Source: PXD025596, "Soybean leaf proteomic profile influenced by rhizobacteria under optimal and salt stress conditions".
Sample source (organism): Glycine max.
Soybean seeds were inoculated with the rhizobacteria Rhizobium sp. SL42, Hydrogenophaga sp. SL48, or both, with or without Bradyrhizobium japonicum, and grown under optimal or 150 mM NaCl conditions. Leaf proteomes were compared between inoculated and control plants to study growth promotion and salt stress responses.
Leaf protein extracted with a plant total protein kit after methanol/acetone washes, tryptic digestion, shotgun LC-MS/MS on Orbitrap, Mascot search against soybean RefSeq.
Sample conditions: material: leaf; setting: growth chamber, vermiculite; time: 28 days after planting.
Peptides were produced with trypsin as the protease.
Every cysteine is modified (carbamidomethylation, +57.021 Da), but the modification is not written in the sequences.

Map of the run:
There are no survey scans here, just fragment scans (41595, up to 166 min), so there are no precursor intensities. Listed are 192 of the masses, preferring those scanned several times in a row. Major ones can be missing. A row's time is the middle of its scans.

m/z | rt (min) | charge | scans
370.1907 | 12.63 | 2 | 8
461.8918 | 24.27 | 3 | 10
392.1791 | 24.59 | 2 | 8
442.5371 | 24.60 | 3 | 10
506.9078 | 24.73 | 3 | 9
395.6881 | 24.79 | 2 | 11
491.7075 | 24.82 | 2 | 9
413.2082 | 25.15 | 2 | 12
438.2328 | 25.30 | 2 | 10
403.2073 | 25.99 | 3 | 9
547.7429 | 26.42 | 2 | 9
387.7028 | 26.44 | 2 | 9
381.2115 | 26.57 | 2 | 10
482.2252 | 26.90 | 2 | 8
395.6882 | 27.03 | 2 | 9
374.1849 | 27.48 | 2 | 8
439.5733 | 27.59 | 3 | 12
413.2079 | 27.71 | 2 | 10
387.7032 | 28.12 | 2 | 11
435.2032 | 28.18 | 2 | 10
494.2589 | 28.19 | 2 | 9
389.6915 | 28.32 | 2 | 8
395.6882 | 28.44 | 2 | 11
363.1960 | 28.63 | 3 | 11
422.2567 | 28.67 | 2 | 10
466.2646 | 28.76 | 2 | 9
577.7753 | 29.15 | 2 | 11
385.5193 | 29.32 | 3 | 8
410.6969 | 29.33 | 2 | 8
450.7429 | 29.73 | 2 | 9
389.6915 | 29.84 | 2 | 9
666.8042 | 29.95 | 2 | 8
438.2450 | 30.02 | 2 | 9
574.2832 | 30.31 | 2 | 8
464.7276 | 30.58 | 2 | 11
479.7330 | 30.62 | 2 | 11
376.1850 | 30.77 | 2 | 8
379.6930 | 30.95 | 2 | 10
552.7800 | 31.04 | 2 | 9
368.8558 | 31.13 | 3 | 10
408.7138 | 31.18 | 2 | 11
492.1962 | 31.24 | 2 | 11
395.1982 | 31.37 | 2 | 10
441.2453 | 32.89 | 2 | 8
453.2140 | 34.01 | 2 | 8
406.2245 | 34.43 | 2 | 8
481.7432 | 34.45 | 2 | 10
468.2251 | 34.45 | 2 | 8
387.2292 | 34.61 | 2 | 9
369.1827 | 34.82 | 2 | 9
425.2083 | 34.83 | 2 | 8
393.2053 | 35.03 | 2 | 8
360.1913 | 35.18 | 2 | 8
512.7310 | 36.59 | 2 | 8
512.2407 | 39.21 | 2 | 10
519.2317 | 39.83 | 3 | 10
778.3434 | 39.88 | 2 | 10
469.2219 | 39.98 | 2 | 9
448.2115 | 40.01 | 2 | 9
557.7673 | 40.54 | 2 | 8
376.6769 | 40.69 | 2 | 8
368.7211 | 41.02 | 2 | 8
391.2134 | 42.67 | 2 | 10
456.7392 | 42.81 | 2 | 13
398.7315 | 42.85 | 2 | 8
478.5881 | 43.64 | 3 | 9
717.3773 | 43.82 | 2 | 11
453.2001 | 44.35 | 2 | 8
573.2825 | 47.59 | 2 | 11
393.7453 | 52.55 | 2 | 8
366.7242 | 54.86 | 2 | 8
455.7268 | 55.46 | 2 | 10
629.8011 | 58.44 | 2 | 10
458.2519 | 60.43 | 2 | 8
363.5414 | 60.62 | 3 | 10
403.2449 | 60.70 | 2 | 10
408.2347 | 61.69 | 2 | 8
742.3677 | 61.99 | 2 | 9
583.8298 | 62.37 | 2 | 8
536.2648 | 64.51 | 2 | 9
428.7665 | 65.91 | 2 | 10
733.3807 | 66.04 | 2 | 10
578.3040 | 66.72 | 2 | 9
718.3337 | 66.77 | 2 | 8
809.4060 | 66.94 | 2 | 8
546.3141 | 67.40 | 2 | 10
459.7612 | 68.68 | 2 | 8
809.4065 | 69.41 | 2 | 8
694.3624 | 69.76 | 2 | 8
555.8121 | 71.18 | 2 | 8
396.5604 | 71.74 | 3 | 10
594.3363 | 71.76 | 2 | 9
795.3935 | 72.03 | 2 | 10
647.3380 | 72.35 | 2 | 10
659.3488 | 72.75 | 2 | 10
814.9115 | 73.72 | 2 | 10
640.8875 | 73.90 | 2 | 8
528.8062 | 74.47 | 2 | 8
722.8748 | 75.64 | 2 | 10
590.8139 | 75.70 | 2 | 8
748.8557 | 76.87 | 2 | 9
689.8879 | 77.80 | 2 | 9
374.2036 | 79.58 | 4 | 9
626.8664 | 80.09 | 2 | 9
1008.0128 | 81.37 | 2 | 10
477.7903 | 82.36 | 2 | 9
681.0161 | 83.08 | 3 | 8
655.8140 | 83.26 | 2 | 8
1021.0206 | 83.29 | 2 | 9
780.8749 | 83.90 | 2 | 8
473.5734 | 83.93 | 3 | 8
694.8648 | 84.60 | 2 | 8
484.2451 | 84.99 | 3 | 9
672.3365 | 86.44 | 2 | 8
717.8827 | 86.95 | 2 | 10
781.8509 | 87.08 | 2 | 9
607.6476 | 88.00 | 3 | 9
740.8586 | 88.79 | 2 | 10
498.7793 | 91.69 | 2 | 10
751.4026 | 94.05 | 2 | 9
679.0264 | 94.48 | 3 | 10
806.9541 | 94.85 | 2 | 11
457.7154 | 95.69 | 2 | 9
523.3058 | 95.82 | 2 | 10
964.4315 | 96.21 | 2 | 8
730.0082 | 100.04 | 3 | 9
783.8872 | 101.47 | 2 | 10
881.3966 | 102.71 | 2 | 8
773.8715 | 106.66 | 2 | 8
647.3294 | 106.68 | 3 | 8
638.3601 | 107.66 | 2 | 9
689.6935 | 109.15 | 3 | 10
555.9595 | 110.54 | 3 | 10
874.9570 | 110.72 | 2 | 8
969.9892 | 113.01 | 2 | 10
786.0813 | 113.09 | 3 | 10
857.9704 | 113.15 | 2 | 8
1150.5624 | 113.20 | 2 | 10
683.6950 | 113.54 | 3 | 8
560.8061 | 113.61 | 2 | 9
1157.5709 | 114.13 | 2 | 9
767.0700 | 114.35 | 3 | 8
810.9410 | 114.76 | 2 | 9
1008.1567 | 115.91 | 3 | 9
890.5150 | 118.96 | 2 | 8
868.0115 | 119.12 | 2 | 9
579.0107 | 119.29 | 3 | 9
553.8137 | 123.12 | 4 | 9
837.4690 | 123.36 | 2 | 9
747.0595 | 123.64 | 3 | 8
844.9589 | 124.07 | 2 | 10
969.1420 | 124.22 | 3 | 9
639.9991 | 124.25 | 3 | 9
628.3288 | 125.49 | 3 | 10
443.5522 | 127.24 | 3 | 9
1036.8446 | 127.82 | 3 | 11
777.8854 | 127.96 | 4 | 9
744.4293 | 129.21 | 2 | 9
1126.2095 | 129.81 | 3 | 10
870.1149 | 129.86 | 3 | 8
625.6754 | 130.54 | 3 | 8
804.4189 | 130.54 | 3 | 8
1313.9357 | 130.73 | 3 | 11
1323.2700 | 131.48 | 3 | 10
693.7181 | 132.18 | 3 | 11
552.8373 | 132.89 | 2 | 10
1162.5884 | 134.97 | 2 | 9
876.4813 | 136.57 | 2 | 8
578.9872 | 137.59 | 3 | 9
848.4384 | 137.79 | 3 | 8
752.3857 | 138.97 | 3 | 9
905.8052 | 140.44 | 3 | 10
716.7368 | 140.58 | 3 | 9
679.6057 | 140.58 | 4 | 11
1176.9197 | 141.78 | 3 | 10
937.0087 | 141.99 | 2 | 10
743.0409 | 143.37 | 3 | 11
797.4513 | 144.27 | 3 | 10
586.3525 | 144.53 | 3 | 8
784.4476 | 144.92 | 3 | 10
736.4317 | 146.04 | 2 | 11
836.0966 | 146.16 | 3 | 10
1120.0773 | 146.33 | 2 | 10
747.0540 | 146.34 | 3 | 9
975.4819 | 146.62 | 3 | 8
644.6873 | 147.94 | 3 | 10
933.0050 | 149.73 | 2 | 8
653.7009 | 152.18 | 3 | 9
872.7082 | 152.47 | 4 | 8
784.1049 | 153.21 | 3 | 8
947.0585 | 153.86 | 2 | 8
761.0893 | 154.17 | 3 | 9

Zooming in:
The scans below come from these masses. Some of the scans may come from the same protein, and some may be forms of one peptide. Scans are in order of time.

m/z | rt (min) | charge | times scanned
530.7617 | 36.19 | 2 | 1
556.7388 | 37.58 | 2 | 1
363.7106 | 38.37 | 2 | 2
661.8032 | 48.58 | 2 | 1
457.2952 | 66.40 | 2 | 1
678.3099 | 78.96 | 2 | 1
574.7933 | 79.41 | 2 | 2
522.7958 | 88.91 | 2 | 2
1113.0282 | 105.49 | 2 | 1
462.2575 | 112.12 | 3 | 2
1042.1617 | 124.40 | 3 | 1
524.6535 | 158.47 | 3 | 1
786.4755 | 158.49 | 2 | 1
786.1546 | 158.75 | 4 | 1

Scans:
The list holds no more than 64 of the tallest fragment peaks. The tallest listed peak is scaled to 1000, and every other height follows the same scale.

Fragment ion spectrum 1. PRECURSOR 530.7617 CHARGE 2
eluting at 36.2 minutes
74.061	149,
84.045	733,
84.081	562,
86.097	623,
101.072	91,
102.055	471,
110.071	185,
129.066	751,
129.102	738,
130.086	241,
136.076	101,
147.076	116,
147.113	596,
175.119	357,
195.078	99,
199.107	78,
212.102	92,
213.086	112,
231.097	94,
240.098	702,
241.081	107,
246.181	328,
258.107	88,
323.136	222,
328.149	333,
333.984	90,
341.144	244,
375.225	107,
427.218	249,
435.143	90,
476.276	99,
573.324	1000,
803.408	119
Assigned peaks:
147.113,y(1)
246.181,y(2)
375.225,y(3)
476.276,y(4)
573.324,y(5)
803.408,y(7)
258.107,b(2)
129.102,y(1)-H2O
130.086,y(1)-NH3
240.098,b(2)-H2O
241.081,b(2)-NH3
341.144,b(3)-H2O
102.055,a(1)
199.107,internal PT
213.086,internal TE-H2O
231.097,internal TE
328.149,internal TEP
427.218,internal PTEV
74.061,T immonium
84.045,E-H2O immonium
84.081,K-NH3 immonium
101.072,Q immonium
Peptide candidates:
1) EQTEPTEVK [99%]

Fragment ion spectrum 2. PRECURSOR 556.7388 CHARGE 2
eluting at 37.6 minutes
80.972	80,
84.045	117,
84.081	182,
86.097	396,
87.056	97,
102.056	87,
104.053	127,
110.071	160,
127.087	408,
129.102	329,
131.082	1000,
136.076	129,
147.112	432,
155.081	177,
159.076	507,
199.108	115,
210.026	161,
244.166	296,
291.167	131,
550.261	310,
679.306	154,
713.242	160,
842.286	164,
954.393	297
Assigned peaks:
147.112,y(1)
291.167,y(3)
550.261,y(5)
679.306,y(6)
954.393,y(9)
159.076,b(2)
129.102,y(1)-H2O
131.082,a(2)
84.045,E-H2O immonium
84.081,K-NH3 immonium
102.056,E immonium
104.053,M immonium
Peptide candidates:
1) SASGMEMQGSK [99%]

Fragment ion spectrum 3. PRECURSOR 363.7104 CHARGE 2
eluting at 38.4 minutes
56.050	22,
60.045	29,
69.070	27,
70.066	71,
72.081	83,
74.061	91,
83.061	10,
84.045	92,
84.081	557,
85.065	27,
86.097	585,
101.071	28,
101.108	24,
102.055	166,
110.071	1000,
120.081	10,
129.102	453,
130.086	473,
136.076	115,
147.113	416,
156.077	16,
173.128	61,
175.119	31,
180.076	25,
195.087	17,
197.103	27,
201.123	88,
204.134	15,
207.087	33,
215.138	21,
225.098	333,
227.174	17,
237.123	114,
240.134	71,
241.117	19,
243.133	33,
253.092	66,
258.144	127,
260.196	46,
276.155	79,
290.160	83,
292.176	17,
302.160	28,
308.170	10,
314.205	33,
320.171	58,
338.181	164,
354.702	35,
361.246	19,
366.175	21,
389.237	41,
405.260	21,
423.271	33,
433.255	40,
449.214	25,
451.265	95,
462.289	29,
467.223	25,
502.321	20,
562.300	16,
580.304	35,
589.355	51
Assigned peaks: nothing assigned
Peptide candidates: not identified

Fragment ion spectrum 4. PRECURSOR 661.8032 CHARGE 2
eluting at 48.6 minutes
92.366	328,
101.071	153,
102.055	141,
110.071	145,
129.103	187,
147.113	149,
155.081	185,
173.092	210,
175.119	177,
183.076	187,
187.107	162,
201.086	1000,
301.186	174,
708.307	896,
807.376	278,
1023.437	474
Assigned peaks:
175.119,y(1)
708.307,y(6)
807.376,y(7)
201.086,b(2)
183.076,b(2)-H2O
102.055,a(1)
173.092,a(2)
187.107,internal VS
Peptide candidates:
1) EAVSEVSNSNMR [90%]

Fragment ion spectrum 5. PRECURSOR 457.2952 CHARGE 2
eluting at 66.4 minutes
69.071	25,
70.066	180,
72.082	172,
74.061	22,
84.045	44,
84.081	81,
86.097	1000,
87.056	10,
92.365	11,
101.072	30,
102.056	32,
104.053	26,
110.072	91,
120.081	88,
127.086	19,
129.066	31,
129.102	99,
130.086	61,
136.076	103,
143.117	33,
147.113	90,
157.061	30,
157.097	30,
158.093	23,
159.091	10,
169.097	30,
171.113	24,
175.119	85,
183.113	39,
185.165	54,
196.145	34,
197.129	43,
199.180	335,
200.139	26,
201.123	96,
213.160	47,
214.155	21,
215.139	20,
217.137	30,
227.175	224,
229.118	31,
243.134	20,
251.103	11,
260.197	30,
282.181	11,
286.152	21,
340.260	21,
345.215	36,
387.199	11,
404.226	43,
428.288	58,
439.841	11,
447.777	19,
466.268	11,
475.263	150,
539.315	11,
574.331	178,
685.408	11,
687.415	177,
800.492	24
Assigned peaks:
175.119,y(1)
404.226,y(4)
475.263,y(5)
574.331,y(6)
687.415,y(7)
800.492,y(8)
227.175,b(2)
340.260,b(3)
158.093,y(1)-NH3
286.152,y(3)-NH3
387.199,y(4)-NH3
199.180,a(2)
101.072,internal GA-CO
129.066,internal GA
143.117,internal VA-CO
171.113,internal VA
185.165,internal IV-CO
213.160,internal IV
72.082,V immonium
74.061,T immonium
86.097,L/I immonium
Peptide candidates:
1) ILIVATGAR [99%]

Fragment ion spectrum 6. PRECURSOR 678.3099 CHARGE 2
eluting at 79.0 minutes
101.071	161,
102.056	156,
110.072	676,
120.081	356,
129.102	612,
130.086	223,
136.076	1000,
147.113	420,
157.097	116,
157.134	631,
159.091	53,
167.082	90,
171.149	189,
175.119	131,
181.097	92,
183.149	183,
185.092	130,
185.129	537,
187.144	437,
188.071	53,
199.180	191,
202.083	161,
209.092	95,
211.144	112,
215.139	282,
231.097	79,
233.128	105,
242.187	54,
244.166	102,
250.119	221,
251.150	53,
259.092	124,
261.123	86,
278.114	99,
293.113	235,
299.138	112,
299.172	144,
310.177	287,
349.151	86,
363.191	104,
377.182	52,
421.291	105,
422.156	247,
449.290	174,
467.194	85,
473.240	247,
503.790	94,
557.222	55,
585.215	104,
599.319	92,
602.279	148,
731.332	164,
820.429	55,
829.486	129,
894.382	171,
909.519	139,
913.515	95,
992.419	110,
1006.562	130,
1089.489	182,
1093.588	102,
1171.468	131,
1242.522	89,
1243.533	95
Assigned peaks:
147.113,y(1)
310.177,y(2)
473.240,y(3)
602.279,y(4)
731.332,y(5)
894.382,y(6)
1242.522,y(9)
185.129,b(2)
299.172,b(3)
129.102,y(1)-H2O
130.086,y(1)-NH3
157.134,a(2)
349.151,internal ANY
422.156,internal YEE
585.215,internal YYEE
102.056,E immonium
136.076,Y immonium
1243.533,y(9) iso1
Peptide candidates:
1) IANYYEEYYK [99%]

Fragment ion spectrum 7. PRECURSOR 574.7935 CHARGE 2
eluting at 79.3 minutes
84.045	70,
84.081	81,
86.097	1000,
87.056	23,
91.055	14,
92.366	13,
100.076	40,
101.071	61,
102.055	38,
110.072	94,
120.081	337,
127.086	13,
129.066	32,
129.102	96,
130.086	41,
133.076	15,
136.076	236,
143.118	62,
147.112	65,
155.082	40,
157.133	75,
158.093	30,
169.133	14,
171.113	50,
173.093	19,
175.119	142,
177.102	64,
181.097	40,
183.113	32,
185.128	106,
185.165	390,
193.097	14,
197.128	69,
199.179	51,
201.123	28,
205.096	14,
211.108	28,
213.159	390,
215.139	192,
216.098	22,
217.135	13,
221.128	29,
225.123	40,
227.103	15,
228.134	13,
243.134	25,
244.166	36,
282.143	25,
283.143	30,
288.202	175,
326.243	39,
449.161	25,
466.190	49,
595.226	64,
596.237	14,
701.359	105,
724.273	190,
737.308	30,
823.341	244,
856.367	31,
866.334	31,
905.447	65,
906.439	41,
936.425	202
Assigned peaks:
175.119,y(1)
466.190,y(3)
595.226,y(4)
724.273,y(5)
823.341,y(6)
936.425,y(7)
213.159,b(2)
326.243,b(3)
158.093,y(1)-NH3
449.161,y(3)-NH3
185.165,a(2)
84.045,E-H2O immonium
86.097,L/I immonium
102.055,E immonium
Peptide candidates:
1) VLIVEECMR [99%]

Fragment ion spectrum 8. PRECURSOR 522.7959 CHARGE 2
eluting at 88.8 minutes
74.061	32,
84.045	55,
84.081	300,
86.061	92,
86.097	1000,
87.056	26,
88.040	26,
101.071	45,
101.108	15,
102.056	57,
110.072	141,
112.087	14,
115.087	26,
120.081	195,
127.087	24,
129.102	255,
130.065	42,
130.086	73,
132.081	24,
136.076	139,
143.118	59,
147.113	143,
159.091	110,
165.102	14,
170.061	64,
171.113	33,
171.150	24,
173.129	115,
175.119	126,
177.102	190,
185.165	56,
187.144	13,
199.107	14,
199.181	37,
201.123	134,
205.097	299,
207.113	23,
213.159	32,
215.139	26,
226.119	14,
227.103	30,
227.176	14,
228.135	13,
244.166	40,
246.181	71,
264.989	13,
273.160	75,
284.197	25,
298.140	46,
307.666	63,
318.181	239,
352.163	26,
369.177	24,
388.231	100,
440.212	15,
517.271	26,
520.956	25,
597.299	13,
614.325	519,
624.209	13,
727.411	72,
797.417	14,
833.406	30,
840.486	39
Assigned peaks:
175.119,y(1)
388.231,y(4)
517.271,y(5)
614.325,y(6)
307.666,y(6)^2
727.411,y(7)
840.486,y(8)
205.097,b(2)
318.181,b(3)
597.299,y(6)-NH3
177.102,a(2)
199.107,internal PE-CO
199.181,internal LL-CO
227.103,internal PE
227.176,internal LL
298.140,internal PEA
369.177,internal PEAA
440.212,internal PEAAA
84.045,E-H2O immonium
86.097,L/I immonium
102.056,E immonium
112.087,R-NH3 immonium
120.081,F immonium
Peptide candidates:
1) GFLLPEAAAR [99%]

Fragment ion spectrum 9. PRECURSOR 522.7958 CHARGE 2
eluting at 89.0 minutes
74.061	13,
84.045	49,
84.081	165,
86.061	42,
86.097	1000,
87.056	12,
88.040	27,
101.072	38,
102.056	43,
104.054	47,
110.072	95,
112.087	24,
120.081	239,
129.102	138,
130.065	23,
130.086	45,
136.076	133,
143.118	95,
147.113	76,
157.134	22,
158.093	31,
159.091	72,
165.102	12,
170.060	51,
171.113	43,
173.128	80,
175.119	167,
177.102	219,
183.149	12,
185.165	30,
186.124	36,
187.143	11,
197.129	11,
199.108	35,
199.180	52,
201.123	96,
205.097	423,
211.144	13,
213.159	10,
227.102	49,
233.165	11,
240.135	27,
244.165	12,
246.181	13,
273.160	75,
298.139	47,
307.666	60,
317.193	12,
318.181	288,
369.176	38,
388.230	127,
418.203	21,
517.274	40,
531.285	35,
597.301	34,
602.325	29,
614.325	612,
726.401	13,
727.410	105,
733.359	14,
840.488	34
Same precursor as scan 8 and at about the same time. The peaks in common include that scan's b(3), y(1), y(4), y(5), y(6), y(6)^2, y(7) and y(8).
Assigned peaks:
175.119,y(1)
317.193,y(3)
388.230,y(4)
517.274,y(5)
614.325,y(6)
307.666,y(6)^2
727.410,y(7)
840.488,y(8)
205.097,b(2)
318.181,b(3)
158.093,y(1)-NH3
597.301,y(6)-NH3
177.102,a(2)
183.149,internal LP-CO
199.108,internal PE-CO
211.144,internal LP
227.102,internal PE
298.139,internal PEA
369.176,internal PEAA
84.045,E-H2O immonium
86.097,L/I immonium
102.056,E immonium
112.087,R-NH3 immonium
120.081,F immonium
Peptide candidates:
1) GFLLPEAAAR [99%]

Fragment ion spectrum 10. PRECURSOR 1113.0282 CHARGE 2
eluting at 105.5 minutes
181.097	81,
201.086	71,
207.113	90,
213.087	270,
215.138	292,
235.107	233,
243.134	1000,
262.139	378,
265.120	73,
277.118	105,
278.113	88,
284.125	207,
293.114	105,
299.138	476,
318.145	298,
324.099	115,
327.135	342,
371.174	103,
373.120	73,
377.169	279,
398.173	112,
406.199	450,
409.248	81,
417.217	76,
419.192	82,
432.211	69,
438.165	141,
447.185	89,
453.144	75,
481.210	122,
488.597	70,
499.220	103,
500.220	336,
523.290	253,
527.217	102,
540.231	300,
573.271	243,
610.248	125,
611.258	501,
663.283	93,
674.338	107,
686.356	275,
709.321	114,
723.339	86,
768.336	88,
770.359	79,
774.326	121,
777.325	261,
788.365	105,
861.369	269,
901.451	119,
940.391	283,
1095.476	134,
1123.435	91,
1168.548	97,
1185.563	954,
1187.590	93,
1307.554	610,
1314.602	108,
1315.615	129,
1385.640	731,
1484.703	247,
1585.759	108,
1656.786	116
Assigned peaks:
409.248,y(3)
523.290,y(4)
686.356,y(5)
1185.563,y(9)
1314.602,y(10)
1385.640,y(11)
1484.703,y(12)
1585.759,y(13)
1656.786,y(14)
243.134,b(2)
406.199,b(3)
1168.548,y(9)-NH3
723.339,b(6)-H2O
215.138,a(2)
371.174,internal PLC
398.173,internal YYA
453.144,internal CEY
499.220,internal YYAT
500.220,internal EPLC
527.217,internal EYYA
663.283,internal PLCEY
777.325,internal PLCEYN
1315.615,y(10) iso1
Peptide candidates:
1) IEYYATVAEPLCEYNYVK [99%]

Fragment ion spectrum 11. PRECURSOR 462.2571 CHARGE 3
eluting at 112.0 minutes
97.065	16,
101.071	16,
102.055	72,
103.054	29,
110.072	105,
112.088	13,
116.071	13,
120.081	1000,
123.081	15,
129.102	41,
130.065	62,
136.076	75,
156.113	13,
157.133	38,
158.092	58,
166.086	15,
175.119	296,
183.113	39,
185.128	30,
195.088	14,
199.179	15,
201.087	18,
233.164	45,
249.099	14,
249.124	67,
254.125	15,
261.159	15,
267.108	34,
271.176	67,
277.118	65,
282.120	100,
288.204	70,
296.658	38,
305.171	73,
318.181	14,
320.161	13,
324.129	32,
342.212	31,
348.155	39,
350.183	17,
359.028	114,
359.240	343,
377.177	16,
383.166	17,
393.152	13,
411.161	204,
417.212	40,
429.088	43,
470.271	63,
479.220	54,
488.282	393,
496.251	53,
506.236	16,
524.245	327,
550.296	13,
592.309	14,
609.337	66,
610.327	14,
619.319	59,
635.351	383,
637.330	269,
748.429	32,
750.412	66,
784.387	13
Assigned peaks:
175.119,y(1)
288.204,y(2)
359.240,y(3)
488.282,y(4)
635.351,y(5)
318.181,y(5)^2
748.429,y(6)
282.120,b(3)
411.161,b(4)
524.245,b(5)
637.330,b(6)
750.412,b(7)
158.092,y(1)-NH3
271.176,y(2)-NH3
342.212,y(3)-NH3
470.271,y(4)-H2O
393.152,b(4)-H2O
506.236,b(5)-H2O
619.319,b(6)-H2O
254.125,a(3)
383.166,a(4)
496.251,a(5)
609.337,a(6)
157.133,internal AL-CO
185.128,internal AL
195.088,internal GH
201.087,internal EA
233.164,internal LF-CO
249.099,internal HE-H2O
249.124,internal FE-CO
261.159,internal LF
267.108,internal HE
277.118,internal FE
324.129,internal GHE
348.155,internal FEA
102.055,E immonium
110.072,H immonium
112.088,R-NH3 immonium
120.081,F immonium
Peptide candidates:
1) SGHELLLFEALR [99%]

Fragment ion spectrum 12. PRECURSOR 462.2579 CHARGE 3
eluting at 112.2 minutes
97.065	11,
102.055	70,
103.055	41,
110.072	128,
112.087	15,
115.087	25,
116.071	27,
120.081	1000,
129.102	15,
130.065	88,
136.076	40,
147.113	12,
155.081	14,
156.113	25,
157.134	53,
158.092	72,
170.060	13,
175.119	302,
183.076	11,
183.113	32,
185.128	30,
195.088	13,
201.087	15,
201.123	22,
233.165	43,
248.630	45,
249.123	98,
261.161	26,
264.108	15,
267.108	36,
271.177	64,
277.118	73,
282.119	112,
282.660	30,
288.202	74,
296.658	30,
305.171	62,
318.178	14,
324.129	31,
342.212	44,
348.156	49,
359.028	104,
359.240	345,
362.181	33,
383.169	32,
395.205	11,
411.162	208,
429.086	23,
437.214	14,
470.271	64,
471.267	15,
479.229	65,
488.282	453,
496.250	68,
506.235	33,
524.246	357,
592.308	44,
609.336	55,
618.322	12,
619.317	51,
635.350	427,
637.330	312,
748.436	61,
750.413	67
Same precursor as scan 11 and at about the same time. The peaks in common include scan 11's b(7), y(1), y(2), y(3), y(4), y(5), y(5)^2 and y(6).
Assigned peaks:
175.119,y(1)
288.202,y(2)
359.240,y(3)
488.282,y(4)
635.350,y(5)
318.178,y(5)^2
748.436,y(6)
282.119,b(3)
411.162,b(4)
524.246,b(5)
637.330,b(6)
750.413,b(7)
158.092,y(1)-NH3
271.177,y(2)-NH3
342.212,y(3)-NH3
470.271,y(4)-H2O
618.322,y(5)-NH3
264.108,b(3)-H2O
506.235,b(5)-H2O
619.317,b(6)-H2O
383.169,a(4)
496.250,a(5)
609.336,a(6)
157.134,internal AL-CO
183.076,internal EA-H2O
185.128,internal AL
195.088,internal GH
201.087,internal EA
233.165,internal LF-CO
249.123,internal FE-CO
261.161,internal LF
267.108,internal HE
277.118,internal FE
324.129,internal GHE
348.156,internal FEA
437.214,internal GHEL
102.055,E immonium
110.072,H immonium
112.087,R-NH3 immonium
120.081,F immonium
Peptide candidates:
1) SGHELLLFEALR [99%]

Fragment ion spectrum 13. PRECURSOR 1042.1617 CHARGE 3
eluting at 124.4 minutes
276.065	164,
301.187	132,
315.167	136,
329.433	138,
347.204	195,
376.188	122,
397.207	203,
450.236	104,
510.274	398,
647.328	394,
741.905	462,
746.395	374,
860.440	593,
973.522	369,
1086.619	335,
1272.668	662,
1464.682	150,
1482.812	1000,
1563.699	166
Assigned peaks:
347.204,y(3)
510.274,y(4)
647.328,y(5)
746.395,y(6)
860.440,y(7)
973.522,y(8)
1086.619,y(9)
1272.668,y(11)
1482.812,y(13)
741.905,y(13)^2
315.167,b(4)
276.065,internal CD
397.207,internal PLGE
Peptide candidates:
1) SGLGYCDIAEGFGDEAPLGELINVHYTAR [90%]

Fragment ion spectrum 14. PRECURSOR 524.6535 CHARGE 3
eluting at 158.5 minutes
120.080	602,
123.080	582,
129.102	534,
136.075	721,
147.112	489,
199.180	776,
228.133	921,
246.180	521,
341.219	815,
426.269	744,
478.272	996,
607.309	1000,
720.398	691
Assigned peaks:
147.112,y(1)
246.180,y(2)
478.272,y(4)
607.309,y(5)
720.398,y(6)
228.133,b(2)
341.219,b(3)
129.102,y(1)-H2O
426.269,internal QLLA
Peptide candidates:
1) VQLLALTLLETMVK [99%]

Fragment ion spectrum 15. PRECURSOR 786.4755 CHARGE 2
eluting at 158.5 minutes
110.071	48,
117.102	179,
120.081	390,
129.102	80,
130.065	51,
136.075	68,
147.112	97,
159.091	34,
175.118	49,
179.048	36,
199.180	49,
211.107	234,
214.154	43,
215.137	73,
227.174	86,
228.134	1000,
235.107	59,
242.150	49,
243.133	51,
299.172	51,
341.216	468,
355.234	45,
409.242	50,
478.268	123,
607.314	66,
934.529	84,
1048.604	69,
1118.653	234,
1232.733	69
Same neutral mass as scan 14, at another charge and at about the same time. The peaks in common include that scan's b(2), b(3), y(1), y(4) and y(5).
Assigned peaks:
147.112,y(1)
478.268,y(4)
607.314,y(5)
934.529,y(8)
1118.653,y(10)
228.134,b(2)
341.216,b(3)
129.102,y(1)-H2O
211.107,b(2)-NH3
199.180,internal LL-CO
214.154,internal QL-CO
215.137,internal LT
227.174,internal LL
242.150,internal QL
243.133,internal LE
355.234,internal QLL
Peptide candidates:
1) VQLLALTLLETMVK [99%]

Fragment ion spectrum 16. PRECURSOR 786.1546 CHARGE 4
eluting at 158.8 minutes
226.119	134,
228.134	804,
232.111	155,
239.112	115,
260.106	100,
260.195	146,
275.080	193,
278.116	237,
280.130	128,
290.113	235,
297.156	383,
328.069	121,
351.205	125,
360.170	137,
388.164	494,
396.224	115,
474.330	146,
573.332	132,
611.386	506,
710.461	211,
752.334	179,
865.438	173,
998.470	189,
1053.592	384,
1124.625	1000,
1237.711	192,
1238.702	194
Assigned peaks:
260.195,y(2)
474.330,y(4)
611.386,y(5)
710.461,y(6)
1053.592,y(9)
1124.625,y(10)
1237.711,y(11)
228.134,b(2)
388.164,b(3)
360.170,a(3)
232.111,internal CV-CO
239.112,internal TH
260.106,internal CV
275.080,internal NC
Peptide candidates:
1) LNCVGGGETHNVFVYGSLLADEVVHTLLK [90%]

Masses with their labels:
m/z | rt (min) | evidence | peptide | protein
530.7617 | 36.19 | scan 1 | EQTEPTEVK | Methyltransferase PMT26 (I1KBK8)
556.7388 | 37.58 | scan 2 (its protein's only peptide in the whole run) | SASGMEMQGSK | MHD1 domain-containing protein (I1M0N4) (rests on one peptide)
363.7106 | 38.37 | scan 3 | unknown | -
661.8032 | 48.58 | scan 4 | EAVSEVSNSNMR | Methyltransferase PMT26 (I1KBK8)
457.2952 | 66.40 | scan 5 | ILIVATGAR | monodehydroascorbate reductase (NADH) (A0A0R4J5Z5)
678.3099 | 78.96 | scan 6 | IANYYEEYYK | monodehydroascorbate reductase (NADH) (A0A0R4J5Z5)
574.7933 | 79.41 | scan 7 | VLIVEECMR | pyruvate dehydrogenase (acetyl-transferring) (I1KRU1)
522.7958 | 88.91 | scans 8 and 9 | GFLLPEAAAR | monodehydroascorbate reductase (NADH) (A0A0R4J5Z5)
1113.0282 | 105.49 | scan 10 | IEYYATVAEPLCEYNYVK | peptidylprolyl isomerase (C6T228)
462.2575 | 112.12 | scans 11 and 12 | SGHELLLFEALR | pyruvate dehydrogenase (acetyl-transferring) (I1KRU1)
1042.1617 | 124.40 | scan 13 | SGLGYCDIAEGFGDEAPLGELINVHYTAR | peptidylprolyl isomerase (C6T228)
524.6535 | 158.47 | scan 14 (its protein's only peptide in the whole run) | VQLLALTLLETMVK | VHS domain-containing protein (K7MTR3) (rests on one peptide)
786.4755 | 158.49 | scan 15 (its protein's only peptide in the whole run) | VQLLALTLLETMVK | VHS domain-containing protein (K7MTR3) (rests on one peptide)
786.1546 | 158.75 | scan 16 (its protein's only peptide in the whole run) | LNCVGGGETHNVFVYGSLLADEVVHTLLK | Putative gamma-glutamylcyclotransferase (C6TFS9) (rests on one peptide)

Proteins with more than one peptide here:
- Scans 1 and 4: 2 peptides of Methyltransferase PMT26 (LOC100816312, I1KBK8). These scans cover residues 60-80 of its 806 residues.
- Scans 5, 6, 8 and 9: 3 peptides of monodehydroascorbate reductase (NADH) (LOC100301881, A0A0R4J5Z5). These scans cover residues 52-61, 116-124 and 206-215 of its 478 residues.
- Scans 7, 11 and 12: 2 peptides of pyruvate dehydrogenase (acetyl-transferring) (LOC100798407, I1KRU1). These scans cover residues 82-93 and 338-346 of its 406 residues.
- Scans 10 and 13: 2 peptides of peptidylprolyl isomerase (C6T228). These scans cover residues 68-114 of its 221 residues.